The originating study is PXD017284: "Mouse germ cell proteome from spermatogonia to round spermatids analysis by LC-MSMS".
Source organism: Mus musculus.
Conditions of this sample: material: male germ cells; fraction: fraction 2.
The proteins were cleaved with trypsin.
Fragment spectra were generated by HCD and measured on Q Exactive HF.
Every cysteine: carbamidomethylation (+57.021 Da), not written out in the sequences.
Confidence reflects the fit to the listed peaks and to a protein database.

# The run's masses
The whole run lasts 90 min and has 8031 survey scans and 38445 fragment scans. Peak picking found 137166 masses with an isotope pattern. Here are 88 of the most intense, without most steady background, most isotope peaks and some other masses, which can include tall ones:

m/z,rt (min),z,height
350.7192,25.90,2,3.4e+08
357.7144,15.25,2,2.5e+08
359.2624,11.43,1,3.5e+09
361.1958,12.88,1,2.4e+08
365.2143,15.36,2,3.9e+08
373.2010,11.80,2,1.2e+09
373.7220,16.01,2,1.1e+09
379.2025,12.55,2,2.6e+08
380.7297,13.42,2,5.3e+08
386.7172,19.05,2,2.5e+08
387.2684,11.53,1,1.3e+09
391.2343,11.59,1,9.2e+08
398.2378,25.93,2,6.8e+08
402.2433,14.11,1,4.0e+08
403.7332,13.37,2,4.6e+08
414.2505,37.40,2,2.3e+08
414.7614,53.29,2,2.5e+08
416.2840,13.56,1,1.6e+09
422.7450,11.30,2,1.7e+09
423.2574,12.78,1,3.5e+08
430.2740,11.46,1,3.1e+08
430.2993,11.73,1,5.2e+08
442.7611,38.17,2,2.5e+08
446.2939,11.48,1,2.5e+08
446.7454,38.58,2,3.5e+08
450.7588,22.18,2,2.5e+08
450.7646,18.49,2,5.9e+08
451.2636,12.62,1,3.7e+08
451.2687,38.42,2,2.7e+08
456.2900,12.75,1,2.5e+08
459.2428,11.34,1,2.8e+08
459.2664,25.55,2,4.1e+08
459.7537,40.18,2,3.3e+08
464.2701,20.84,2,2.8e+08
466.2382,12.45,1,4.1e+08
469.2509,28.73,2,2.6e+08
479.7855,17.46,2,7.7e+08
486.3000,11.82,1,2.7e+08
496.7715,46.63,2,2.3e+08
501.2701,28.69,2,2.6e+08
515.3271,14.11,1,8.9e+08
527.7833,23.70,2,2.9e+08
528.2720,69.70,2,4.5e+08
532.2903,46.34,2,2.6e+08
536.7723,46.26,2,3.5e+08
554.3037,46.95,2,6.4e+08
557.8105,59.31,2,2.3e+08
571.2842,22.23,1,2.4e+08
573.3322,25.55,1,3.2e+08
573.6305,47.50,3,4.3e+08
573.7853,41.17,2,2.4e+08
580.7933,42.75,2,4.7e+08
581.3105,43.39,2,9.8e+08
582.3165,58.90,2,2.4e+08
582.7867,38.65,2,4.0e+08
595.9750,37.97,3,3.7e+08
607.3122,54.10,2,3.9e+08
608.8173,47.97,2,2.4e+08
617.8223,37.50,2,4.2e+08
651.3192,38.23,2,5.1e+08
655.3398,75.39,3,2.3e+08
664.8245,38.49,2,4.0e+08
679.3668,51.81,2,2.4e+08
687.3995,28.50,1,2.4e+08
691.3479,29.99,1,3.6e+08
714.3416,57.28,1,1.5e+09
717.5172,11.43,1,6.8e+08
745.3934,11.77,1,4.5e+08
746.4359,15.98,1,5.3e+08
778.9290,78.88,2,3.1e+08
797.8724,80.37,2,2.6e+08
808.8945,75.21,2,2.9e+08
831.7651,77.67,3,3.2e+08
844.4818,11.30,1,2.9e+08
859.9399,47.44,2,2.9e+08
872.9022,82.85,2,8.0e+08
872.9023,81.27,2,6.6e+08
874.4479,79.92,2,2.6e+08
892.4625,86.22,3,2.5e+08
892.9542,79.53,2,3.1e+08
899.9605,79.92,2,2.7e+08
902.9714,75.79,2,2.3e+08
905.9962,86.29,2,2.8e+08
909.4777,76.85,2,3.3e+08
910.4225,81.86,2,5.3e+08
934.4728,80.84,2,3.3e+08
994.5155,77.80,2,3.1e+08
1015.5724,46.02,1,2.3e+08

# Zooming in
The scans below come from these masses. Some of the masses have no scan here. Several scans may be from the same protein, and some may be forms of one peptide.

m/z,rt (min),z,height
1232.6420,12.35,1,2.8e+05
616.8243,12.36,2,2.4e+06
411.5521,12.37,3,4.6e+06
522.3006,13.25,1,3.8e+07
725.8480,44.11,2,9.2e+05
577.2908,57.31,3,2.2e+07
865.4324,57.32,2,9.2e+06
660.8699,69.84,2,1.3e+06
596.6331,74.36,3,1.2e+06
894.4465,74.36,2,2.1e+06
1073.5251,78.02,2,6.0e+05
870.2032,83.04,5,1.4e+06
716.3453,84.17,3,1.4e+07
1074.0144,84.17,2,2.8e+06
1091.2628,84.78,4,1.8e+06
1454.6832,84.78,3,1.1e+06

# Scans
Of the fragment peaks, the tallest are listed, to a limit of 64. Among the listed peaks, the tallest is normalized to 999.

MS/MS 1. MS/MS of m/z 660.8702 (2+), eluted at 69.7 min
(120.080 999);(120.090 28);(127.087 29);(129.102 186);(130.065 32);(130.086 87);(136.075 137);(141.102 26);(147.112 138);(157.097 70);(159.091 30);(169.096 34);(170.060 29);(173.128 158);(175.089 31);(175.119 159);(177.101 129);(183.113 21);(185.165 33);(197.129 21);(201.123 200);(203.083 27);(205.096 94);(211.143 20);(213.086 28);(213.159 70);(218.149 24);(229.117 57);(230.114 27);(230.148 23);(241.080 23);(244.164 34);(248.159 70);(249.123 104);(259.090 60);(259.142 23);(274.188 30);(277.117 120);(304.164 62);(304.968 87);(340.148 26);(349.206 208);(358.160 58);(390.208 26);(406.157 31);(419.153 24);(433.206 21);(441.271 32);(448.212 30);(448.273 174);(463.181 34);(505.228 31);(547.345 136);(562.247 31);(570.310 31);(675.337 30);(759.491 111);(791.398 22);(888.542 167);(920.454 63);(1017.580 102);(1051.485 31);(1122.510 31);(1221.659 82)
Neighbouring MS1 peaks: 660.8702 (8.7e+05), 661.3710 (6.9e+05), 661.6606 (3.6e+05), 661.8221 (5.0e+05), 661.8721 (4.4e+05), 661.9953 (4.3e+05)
Candidates:
1. VGFEEVIVVTTK (very strong, 99%)
Ions assigned: 120.080 imm(F) | 129.102 a2 | 130.086 y1-NH3 | 147.112 y1 | 157.097 b2 | 173.128 int VT-CO | 177.101 int GF-CO | 183.113 int VT-H2O | 185.165 int VI-CO | 201.123 int VT | 205.096 int GF | 213.159 int VI | 229.117 int EV | 230.148 y2-H2O | 241.080 int EE-H2O | 248.159 y2 | 249.123 int FE-CO | 259.090 int EE | 277.117 int FE | 304.164 b3 | 340.148 int EEV-H2O | 349.206 y3 | 358.160 int EEV | 406.157 int FEE | 433.206 b4 | 441.271 int EVIV | 448.273 y4 | 463.181 int GFEE | 505.228 int FEEV | 547.345 y5 | 562.247 b5 | 759.491 y7 | 888.542 y8 | 1017.580 y9 | 1221.659 y11

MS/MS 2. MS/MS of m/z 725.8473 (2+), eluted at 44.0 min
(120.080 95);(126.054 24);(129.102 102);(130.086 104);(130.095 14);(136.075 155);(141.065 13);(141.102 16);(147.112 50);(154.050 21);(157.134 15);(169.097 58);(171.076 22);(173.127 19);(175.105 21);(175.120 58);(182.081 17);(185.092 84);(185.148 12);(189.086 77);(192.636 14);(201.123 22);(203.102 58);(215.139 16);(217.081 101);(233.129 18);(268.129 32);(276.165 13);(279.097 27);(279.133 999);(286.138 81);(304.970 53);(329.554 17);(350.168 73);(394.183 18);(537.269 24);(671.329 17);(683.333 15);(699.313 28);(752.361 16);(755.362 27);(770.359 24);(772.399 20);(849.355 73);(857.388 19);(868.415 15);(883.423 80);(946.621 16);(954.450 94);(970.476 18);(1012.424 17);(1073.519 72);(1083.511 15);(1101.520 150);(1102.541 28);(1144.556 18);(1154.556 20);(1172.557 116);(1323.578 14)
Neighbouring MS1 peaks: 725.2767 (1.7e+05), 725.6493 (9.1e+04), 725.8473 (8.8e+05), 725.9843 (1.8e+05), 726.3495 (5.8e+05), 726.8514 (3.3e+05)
Candidates:
1. TTTVSGAHQAFAPY (very strong, 99%)
Ions assigned: 120.080 imm(F) | 136.075 imm(Y) | 141.102 int AP-CO | 169.097 int AP | 173.127 int TV-CO | 175.105 a2 | 182.081 y1 | 185.092 b2-H2O | 201.123 int TV | 203.102 b2 | 279.133 y2 | 286.138 b3-H2O | 350.168 y3 | 394.183 int GAHQ | 755.362 b8 | 883.423 b9 | 954.450 b10 | 1083.511 b11-H2O | 1101.520 b11 | 1154.556 b12-H2O | 1172.557 b12

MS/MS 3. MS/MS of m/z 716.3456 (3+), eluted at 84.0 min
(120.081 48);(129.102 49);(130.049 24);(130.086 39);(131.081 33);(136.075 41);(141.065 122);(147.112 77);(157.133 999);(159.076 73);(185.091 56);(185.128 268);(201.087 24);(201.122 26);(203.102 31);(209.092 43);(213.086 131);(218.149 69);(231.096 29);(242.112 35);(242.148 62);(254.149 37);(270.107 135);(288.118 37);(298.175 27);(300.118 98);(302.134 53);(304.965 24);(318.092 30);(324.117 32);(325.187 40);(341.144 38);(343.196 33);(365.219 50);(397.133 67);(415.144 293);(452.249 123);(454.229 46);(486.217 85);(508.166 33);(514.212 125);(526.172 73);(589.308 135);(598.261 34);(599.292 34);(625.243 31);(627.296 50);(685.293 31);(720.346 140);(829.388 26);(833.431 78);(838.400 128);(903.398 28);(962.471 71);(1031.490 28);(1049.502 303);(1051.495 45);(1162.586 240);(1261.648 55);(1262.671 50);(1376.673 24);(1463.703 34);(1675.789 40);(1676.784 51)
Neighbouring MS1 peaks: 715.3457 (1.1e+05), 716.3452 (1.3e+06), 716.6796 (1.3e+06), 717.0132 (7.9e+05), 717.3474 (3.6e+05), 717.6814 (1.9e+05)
Candidates:
1. AIGTEPDSDVLSEIMHSFAK (very strong, 99%)
Ions assigned: 120.081 imm(F) | 129.102 y1-H2O | 130.086 y1-NH3 | 131.081 int GT-CO | 141.065 int GT-H2O | 147.112 y1 | 157.133 a2 | 159.076 int GT | 185.091 int PD-CO | 185.128 b2 | 201.122 y2-NH3 | 203.102 int TE-CO | 213.086 int PD | 218.149 y2 | 231.096 int TE | 242.148 b3 | 270.107 int GTE-H2O | 288.118 int GTE | 300.118 int PDS | 302.134 int SDV | 318.092 int DSD | 325.187 b4-H2O | 343.196 b4 | 365.219 y3 | 415.144 int PDSD | 452.249 y4 | 454.229 b5-H2O | 514.212 int PDSDV | 589.308 y5 | 627.296 int PDSDVL | 720.346 y6 | 829.388 y15-H2O(2+) | 833.431 y7 | 838.400 y15(2+) | 962.471 y8 | 1031.490 y9-H2O | 1049.502 y9 | 1162.586 y10 | 1261.648 y11 | 1376.673 y12 | 1463.703 y13 | 1675.789 y15 | 1676.784 y15 isotope

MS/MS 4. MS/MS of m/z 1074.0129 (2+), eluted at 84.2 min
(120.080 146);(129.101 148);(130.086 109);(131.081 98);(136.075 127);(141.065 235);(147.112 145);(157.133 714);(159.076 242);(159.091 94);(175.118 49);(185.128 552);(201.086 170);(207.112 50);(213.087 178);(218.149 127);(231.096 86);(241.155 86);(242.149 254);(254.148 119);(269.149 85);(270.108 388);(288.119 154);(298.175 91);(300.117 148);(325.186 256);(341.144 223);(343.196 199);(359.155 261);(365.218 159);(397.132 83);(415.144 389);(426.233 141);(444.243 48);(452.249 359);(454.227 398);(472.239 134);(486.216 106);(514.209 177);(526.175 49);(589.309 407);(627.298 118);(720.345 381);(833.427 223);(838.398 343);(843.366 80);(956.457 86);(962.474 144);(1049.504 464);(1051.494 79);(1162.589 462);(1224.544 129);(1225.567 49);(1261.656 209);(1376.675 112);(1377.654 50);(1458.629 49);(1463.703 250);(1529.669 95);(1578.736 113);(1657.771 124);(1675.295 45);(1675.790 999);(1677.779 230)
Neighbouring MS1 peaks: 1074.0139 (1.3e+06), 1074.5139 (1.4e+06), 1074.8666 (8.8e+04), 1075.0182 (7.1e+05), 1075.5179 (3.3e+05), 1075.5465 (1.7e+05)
The same neutral mass as scan 3, in a different charge state and at about the same time. The peaks in common include that scan's y8, y9, y10, y11, y12, y13, y15 and y15(2+).
Candidates:
1. AIGTEPDSDVLSEIMHSFAK (very strong, 99%)
Ions assigned: 120.080 imm(F) | 129.101 y1-H2O | 130.086 y1-NH3 | 131.081 int GT-CO | 141.065 int GT-H2O | 147.112 y1 | 157.133 a2 | 159.076 int GT | 185.128 b2 | 213.087 int PD | 218.149 y2 | 231.096 int TE | 242.149 b3 | 270.108 int GTE-H2O | 288.119 int GTE | 300.117 int PDS | 325.186 b4-H2O | 343.196 b4 | 365.218 y3 | 415.144 int PDSD | 444.243 a5 | 452.249 y4 | 454.227 b5-H2O | 472.239 b5 | 514.209 int PDSDV | 589.309 y5 | 627.298 int PDSDVL | 720.345 y6 | 833.427 y7 | 838.398 y15(2+) | 962.474 y8 | 1049.504 y9 | 1162.589 y10 | 1261.656 y11 | 1376.675 y12 | 1463.703 y13 | 1578.736 y14 | 1657.771 y15-H2O | 1675.790 y15 | 1677.779 b16-H2O

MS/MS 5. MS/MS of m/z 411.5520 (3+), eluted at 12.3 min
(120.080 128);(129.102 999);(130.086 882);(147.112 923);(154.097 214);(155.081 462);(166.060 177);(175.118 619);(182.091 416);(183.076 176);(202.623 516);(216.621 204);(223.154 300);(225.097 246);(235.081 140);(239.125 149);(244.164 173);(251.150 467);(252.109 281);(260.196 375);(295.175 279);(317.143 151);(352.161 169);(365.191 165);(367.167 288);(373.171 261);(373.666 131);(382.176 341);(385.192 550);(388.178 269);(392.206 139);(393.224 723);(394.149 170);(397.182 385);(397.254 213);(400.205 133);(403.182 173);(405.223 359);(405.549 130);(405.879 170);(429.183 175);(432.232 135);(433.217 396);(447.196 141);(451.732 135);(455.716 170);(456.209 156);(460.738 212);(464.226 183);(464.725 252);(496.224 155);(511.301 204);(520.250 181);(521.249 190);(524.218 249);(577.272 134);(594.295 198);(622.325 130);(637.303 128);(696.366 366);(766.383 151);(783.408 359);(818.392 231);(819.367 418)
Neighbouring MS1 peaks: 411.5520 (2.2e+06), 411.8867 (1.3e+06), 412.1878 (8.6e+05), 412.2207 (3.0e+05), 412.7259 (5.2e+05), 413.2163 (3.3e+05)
Candidates:
1. QALHSGQNHLK (very strong, 99%)
Ions assigned: 129.102 y1-H2O | 130.086 y1-NH3 | 147.112 y1 | 182.091 b2-H2O | 183.076 b2-NH3 | 216.621 b4-H2O(2+) | 260.196 y2 | 295.175 b3-H2O | 365.191 int NHL | 392.206 y7(2+) | 397.254 y3 | 405.549 prec-H2O(3+) | 405.879 prec-NH3(3+) | 432.232 b4-H2O | 433.217 b4-NH3 | 451.732 y8-H2O(2+) | 460.738 y8(2+) | 511.301 y4 | 520.250 b5-NH3 | 577.272 b6-NH3 | 594.295 b6 | 622.325 y5-NH3 | 696.366 y6 | 766.383 y7-NH3 | 783.408 y7 | 818.392 b8-H2O | 819.367 b8-NH3

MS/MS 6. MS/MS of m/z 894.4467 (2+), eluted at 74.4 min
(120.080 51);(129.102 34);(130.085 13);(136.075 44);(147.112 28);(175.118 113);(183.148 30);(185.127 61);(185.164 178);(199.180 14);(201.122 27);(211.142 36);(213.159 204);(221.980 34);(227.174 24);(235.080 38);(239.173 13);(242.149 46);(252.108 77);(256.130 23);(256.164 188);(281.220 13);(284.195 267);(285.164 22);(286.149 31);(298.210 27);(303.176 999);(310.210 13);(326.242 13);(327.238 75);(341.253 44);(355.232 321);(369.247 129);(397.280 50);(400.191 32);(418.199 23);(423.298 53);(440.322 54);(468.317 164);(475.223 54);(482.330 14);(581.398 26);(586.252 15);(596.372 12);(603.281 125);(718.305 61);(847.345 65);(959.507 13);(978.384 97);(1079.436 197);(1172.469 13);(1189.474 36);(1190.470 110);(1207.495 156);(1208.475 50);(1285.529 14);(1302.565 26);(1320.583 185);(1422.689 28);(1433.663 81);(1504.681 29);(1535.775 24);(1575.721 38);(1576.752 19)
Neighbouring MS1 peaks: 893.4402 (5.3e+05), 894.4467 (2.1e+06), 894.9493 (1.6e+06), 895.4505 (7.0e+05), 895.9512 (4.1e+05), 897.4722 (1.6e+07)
Candidates:
1. VIAALLQTMEDQGN[Deamidated]QR (very strong, 99%)
Ions assigned: 175.118 y1 | 185.127 int IA | 185.164 a2 | 199.180 int LL-CO | 213.159 b2 | 227.174 int LL | 242.149 int LQ | 256.164 int IAA | 284.195 b3 | 285.164 y2-H2O | 286.149 y2-NH3 | 298.210 int ALL | 303.176 y2 | 327.238 a4 | 355.232 b4 | 369.247 int IAAL | 400.191 y3-H2O | 418.199 y3 | 440.322 a5 | 468.317 b5 | 475.223 y4 | 581.398 b6 | 586.252 y5-NH3 | 603.281 y5 | 718.305 y6 | 847.345 y7 | 978.384 y8 | 1079.436 y9 | 1189.474 y10-H2O | 1190.470 y10-NH3 | 1207.495 y10 | 1302.565 y11-H2O | 1320.583 y11 | 1433.663 y12 | 1504.681 y13 | 1575.721 y14

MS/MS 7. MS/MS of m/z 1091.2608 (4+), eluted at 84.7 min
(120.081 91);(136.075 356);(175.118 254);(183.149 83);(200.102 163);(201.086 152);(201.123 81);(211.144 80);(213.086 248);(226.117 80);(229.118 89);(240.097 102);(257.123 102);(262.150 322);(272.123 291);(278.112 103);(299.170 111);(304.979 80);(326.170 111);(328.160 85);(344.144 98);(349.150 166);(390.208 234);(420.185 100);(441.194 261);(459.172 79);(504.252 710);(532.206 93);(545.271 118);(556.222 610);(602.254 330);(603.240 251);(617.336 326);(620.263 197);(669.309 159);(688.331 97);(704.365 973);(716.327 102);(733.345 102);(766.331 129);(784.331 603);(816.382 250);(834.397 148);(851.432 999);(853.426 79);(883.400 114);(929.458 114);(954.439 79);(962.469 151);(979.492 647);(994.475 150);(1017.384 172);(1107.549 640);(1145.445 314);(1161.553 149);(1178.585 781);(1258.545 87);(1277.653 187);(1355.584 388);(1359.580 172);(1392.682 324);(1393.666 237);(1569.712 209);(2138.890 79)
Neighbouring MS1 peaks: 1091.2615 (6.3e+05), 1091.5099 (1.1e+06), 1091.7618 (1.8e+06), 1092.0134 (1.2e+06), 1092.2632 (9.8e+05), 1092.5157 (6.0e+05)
Candidates:
1. EAAYNAITLPEEFHDFDQPLPDLDDIDVAQQFSLNQSR (strong, 90%)
Ions assigned: 120.081 imm(F) | 136.075 imm(Y) | 175.118 y1 | 183.149 int LP-CO | 200.102 int AQ | 201.086 b2 | 201.123 int SL | 211.144 int LP | 213.086 int PD | 226.117 int QP | 229.118 int DL | 257.123 int QQ | 262.150 y2 | 272.123 b3 | 278.112 int YN | 299.170 int NAI | 326.170 int LPD | 328.160 int AQQ | 344.144 int DLD | 349.150 int AYN | 390.208 y3 | 420.185 int AAYN | 441.194 int PDLD | 459.172 int DLDD | 504.252 y4 | 532.206 b5-NH3 | 545.271 y9-H2O(2+) | 556.222 int PDLDD | 602.254 b6-H2O | 603.240 b6-NH3 | 617.336 y5 | 620.263 b6 | 669.309 int PDLDDI | 688.331 y12-NH3(2+) | 704.365 y6 | 716.327 b7-NH3 | 733.345 b7 | 816.382 b8-H2O | 834.397 b8 | 851.432 y7 | 962.469 y8-NH3 | 979.492 y8 | 1107.549 y9 | 1161.553 y10-NH3 | 1178.585 y10 | 1277.653 y11 | 1392.682 y12 | 1569.712 b14-NH3

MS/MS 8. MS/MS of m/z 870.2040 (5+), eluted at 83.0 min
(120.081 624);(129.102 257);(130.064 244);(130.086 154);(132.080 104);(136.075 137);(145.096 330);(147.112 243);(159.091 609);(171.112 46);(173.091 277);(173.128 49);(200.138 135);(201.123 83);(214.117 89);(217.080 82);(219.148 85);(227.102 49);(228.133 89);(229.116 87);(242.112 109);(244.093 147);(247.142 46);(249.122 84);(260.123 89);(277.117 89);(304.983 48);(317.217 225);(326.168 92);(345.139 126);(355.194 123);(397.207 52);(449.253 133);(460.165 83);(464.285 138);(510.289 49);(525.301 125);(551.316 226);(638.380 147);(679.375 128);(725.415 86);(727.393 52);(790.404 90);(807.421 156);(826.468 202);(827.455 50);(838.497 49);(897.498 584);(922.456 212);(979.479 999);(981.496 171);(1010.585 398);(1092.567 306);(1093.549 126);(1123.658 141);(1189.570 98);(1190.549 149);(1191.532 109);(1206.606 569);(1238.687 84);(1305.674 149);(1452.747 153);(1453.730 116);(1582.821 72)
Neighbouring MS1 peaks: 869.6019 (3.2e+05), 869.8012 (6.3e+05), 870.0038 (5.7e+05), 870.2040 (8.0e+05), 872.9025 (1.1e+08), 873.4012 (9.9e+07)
Candidates:
1. TASIKPEVALLDTQDMENMSDDDGWEFVNLGDQQSFGIK via the M+3 peak (strong, 95%)
Ions assigned: 120.081 imm(F) | 129.102 y1-H2O | 130.086 y1-NH3 | 145.096 a2 | 147.112 y1 | 159.091 imm(W) | 171.112 int VA | 173.091 b2 | 173.128 int SI-CO | 200.138 int NL-CO | 201.123 int SI | 214.117 int VN | 217.080 int DT | 219.148 int FV-CO | 227.102 int PE | 228.133 int NL | 229.116 int EV | 242.112 b3-H2O | 244.093 int QD | 247.142 int FV | 249.122 int EF-CO | 260.123 b3 | 277.117 int EF | 317.217 y3 | 326.168 int PEV | 345.139 int DTQ | 355.194 b4-H2O | 397.207 int PEVA | 449.253 b9(2+) | 460.165 int DTQD | 464.285 y4 | 510.289 int PEVAL | 551.316 y5 | 679.375 y6 | 727.393 b7 | 790.404 y7-NH3 | 826.468 b8 | 897.498 b9 | 922.456 y8 | 979.479 y9 | 1010.585 b10 | 1092.567 y10 | 1123.658 b11 | 1189.570 y11-NH3 | 1206.606 y11 | 1238.687 b12 | 1305.674 y12 | 1452.747 y13 | 1582.821 b15

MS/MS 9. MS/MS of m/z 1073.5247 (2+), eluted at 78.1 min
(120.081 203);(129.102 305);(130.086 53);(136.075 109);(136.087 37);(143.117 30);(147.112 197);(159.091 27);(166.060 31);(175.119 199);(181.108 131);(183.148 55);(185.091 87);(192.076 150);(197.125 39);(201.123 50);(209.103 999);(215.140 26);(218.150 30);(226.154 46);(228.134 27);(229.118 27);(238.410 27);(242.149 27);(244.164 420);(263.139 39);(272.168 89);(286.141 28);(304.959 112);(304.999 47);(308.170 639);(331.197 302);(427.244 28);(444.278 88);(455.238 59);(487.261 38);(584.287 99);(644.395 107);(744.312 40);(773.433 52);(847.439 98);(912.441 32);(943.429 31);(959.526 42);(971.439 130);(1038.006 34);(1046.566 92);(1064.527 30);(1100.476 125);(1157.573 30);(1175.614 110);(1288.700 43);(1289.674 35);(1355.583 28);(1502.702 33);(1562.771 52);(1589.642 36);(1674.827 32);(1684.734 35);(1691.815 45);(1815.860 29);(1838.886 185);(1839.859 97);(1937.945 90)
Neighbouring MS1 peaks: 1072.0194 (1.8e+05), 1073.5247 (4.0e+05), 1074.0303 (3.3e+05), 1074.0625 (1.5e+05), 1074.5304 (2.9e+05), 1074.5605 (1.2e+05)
Candidates:
1. AHVFECNLESSVESIISPK (very strong, 99%)
Ions assigned: 120.081 imm(F) | 129.102 y1-H2O | 130.086 y1-NH3 | 147.112 y1 | 181.108 a2 | 185.091 int SP | 201.123 int SI | 209.103 b2 | 226.154 y2-H2O | 228.134 int NL | 229.118 int VE | 244.164 y2 | 308.170 b3 | 331.197 y3 | 427.244 a4 | 444.278 y4 | 455.238 b4 | 584.287 b5 | 644.395 y6 | 744.312 b6 | 773.433 y7 | 943.429 b17-NH3(2+) | 959.526 y9 | 971.439 b8 | 1038.006 y18(2+) | 1046.566 y10 | 1064.527 prec-H2O(2+) | 1100.476 b9 | 1175.614 y11 | 1288.700 y12 | 1355.583 b12-H2O | 1562.771 y14 | 1684.734 b15-H2O | 1691.815 y15 | 1815.860 b16 | 1838.886 y16 | 1937.945 y17

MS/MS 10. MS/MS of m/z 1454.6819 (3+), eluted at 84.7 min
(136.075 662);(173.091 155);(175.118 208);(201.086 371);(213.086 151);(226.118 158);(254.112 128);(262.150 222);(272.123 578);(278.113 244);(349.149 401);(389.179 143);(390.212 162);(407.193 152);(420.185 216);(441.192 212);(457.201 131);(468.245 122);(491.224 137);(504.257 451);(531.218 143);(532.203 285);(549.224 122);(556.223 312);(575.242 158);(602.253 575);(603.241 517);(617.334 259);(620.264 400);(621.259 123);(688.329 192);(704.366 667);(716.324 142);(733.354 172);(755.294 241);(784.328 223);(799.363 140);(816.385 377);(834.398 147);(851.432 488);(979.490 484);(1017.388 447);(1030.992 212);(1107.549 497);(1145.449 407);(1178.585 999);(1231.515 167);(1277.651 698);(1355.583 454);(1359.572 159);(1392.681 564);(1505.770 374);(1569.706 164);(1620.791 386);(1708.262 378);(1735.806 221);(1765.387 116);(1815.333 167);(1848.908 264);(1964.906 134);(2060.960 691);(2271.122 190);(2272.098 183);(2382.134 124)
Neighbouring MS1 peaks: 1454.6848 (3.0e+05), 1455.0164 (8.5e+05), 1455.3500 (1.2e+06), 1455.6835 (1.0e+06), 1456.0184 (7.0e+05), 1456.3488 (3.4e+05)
The same neutral mass as scan 7, in a different charge state and at about the same time. The peaks in common include scan 7's y5, y6, y7, y8, y9, y10, y11 and y12.
Candidates:
1. EAAYNAITLPEEFHDFDQPLPDLDDIDVAQQFSLNQSR (very strong, 99%)
Ions assigned: 136.075 imm(Y) | 173.091 a2 | 175.118 y1 | 201.086 b2 | 213.086 int PD | 226.118 int QP | 254.112 b3-H2O | 262.150 y2 | 272.123 b3 | 278.113 int YN | 349.149 int AYN | 390.212 y3 | 420.185 int AAYN | 491.224 int QQFS | 531.218 b5-H2O | 532.203 b5-NH3 | 549.224 b5 | 556.223 int PDLDD | 602.253 b6-H2O | 603.241 b6-NH3 | 617.334 y5 | 620.264 b6 | 688.329 y12-NH3(2+) | 704.366 y6 | 716.324 b7-NH3 | 733.354 b7 | 755.294 int PEEFHD | 816.385 b8-H2O | 834.398 b8 | 851.432 y7 | 979.490 y8 | 1030.992 y18(2+) | 1107.549 y9 | 1178.585 y10 | 1277.651 y11 | 1392.681 y12 | 1505.770 y13 | 1569.706 b14-NH3 | 1620.791 y14 | 1735.806 y15 | 1815.333 y31(2+) | 1848.908 y16 | 2060.960 y18 | 2271.122 y20

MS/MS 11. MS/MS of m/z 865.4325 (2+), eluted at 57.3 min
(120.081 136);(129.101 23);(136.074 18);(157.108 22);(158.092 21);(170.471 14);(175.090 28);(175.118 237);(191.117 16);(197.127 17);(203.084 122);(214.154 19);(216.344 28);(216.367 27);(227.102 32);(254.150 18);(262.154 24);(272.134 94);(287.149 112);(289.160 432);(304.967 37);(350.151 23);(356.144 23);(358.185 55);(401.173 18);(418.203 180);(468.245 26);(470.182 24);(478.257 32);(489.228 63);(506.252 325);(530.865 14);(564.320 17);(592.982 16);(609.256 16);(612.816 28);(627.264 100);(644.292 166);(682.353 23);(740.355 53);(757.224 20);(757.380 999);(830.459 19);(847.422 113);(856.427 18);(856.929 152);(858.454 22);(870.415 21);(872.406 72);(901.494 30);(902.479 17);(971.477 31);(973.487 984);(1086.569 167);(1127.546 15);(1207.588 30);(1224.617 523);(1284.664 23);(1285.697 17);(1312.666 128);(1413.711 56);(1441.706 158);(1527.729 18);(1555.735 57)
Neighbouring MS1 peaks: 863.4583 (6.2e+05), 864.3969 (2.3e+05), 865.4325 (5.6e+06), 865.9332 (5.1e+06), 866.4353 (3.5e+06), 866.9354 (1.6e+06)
Candidates:
1. MAFRPGVVDLPEENR (very strong, 99%)
Ions assigned: 120.081 imm(F) | 157.108 y1-H2O | 158.092 y1-NH3 | 175.090 a2 | 175.118 y1 | 203.084 b2 | 227.102 int PE | 254.150 int PGV | 272.134 y2-NH3 | 289.160 y2 | 350.151 b3 | 356.144 int PEE | 401.173 y3-NH3 | 418.203 y3 | 468.245 int PGVVD | 470.182 int PEEN | 478.257 a4 | 489.228 b4-NH3 | 506.252 b4 | 612.816 y11(2+) | 627.264 y5-NH3 | 644.292 y5 | 682.353 y12-NH3(2+) | 740.355 y6-NH3 | 757.380 y6 | 856.427 prec-H2O(2+) | 858.454 b8 | 872.406 y7 | 971.477 y8 | 973.487 b9 | 1086.569 b10 | 1207.588 y11-NH3 | 1224.617 y11 | 1284.664 a12 | 1312.666 b12 | 1413.711 a13 | 1441.706 b13 | 1555.735 b14

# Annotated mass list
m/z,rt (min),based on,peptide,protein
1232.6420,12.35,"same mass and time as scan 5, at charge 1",QALHSGQNHLK,Aldh18a1
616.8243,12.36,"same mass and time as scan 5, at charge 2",QALHSGQNHLK,Aldh18a1
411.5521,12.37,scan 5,QALHSGQNHLK,Aldh18a1
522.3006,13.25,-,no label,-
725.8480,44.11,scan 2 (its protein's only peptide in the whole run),TTTVSGAHQAFAPY,Dtx2 (rests on one peptide)
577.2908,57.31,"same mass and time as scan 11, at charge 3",MAFRPGVVDLPEENR,Rad21
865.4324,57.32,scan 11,MAFRPGVVDLPEENR,Rad21
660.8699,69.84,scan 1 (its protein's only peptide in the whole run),VGFEEVIVVTTK,Eif2b3 (rests on one peptide)
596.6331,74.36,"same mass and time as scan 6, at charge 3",VIAALLQTMEDQGN[Deamidated]QR,Ipo5
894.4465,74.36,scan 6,VIAALLQTMEDQGN[Deamidated]QR,Ipo5
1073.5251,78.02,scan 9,AHVFECNLESSVESIISPK,Rad21
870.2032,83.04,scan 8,TASIKPEVALLDTQDMENMSDDDGWEFVNLGDQQSFGIK via the M+3 peak,Ipo5
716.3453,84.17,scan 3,AIGTEPDSDVLSEIMHSFAK,Ipo5
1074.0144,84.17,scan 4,AIGTEPDSDVLSEIMHSFAK,Ipo5
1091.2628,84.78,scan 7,EAAYNAITLPEEFHDFDQPLPDLDDIDVAQQFSLNQSR,Rad21
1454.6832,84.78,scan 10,EAAYNAITLPEEFHDFDQPLPDLDDIDVAQQFSLNQSR,Rad21

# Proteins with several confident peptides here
- Scans 3, 4, 6 and 8: 3 peptides of Importin-5 (Ipo5, Q8BKC5). These scans cover residues 442-457, 633-671 and 756-775 of its 1097 residues.
- Scans 7, 9, 10 and 11: 3 peptides of Double-strand-break repair protein rad21 homolog (Rad21, Q61550). These scans cover residues 30-48 and 87-139 of its 635 residues.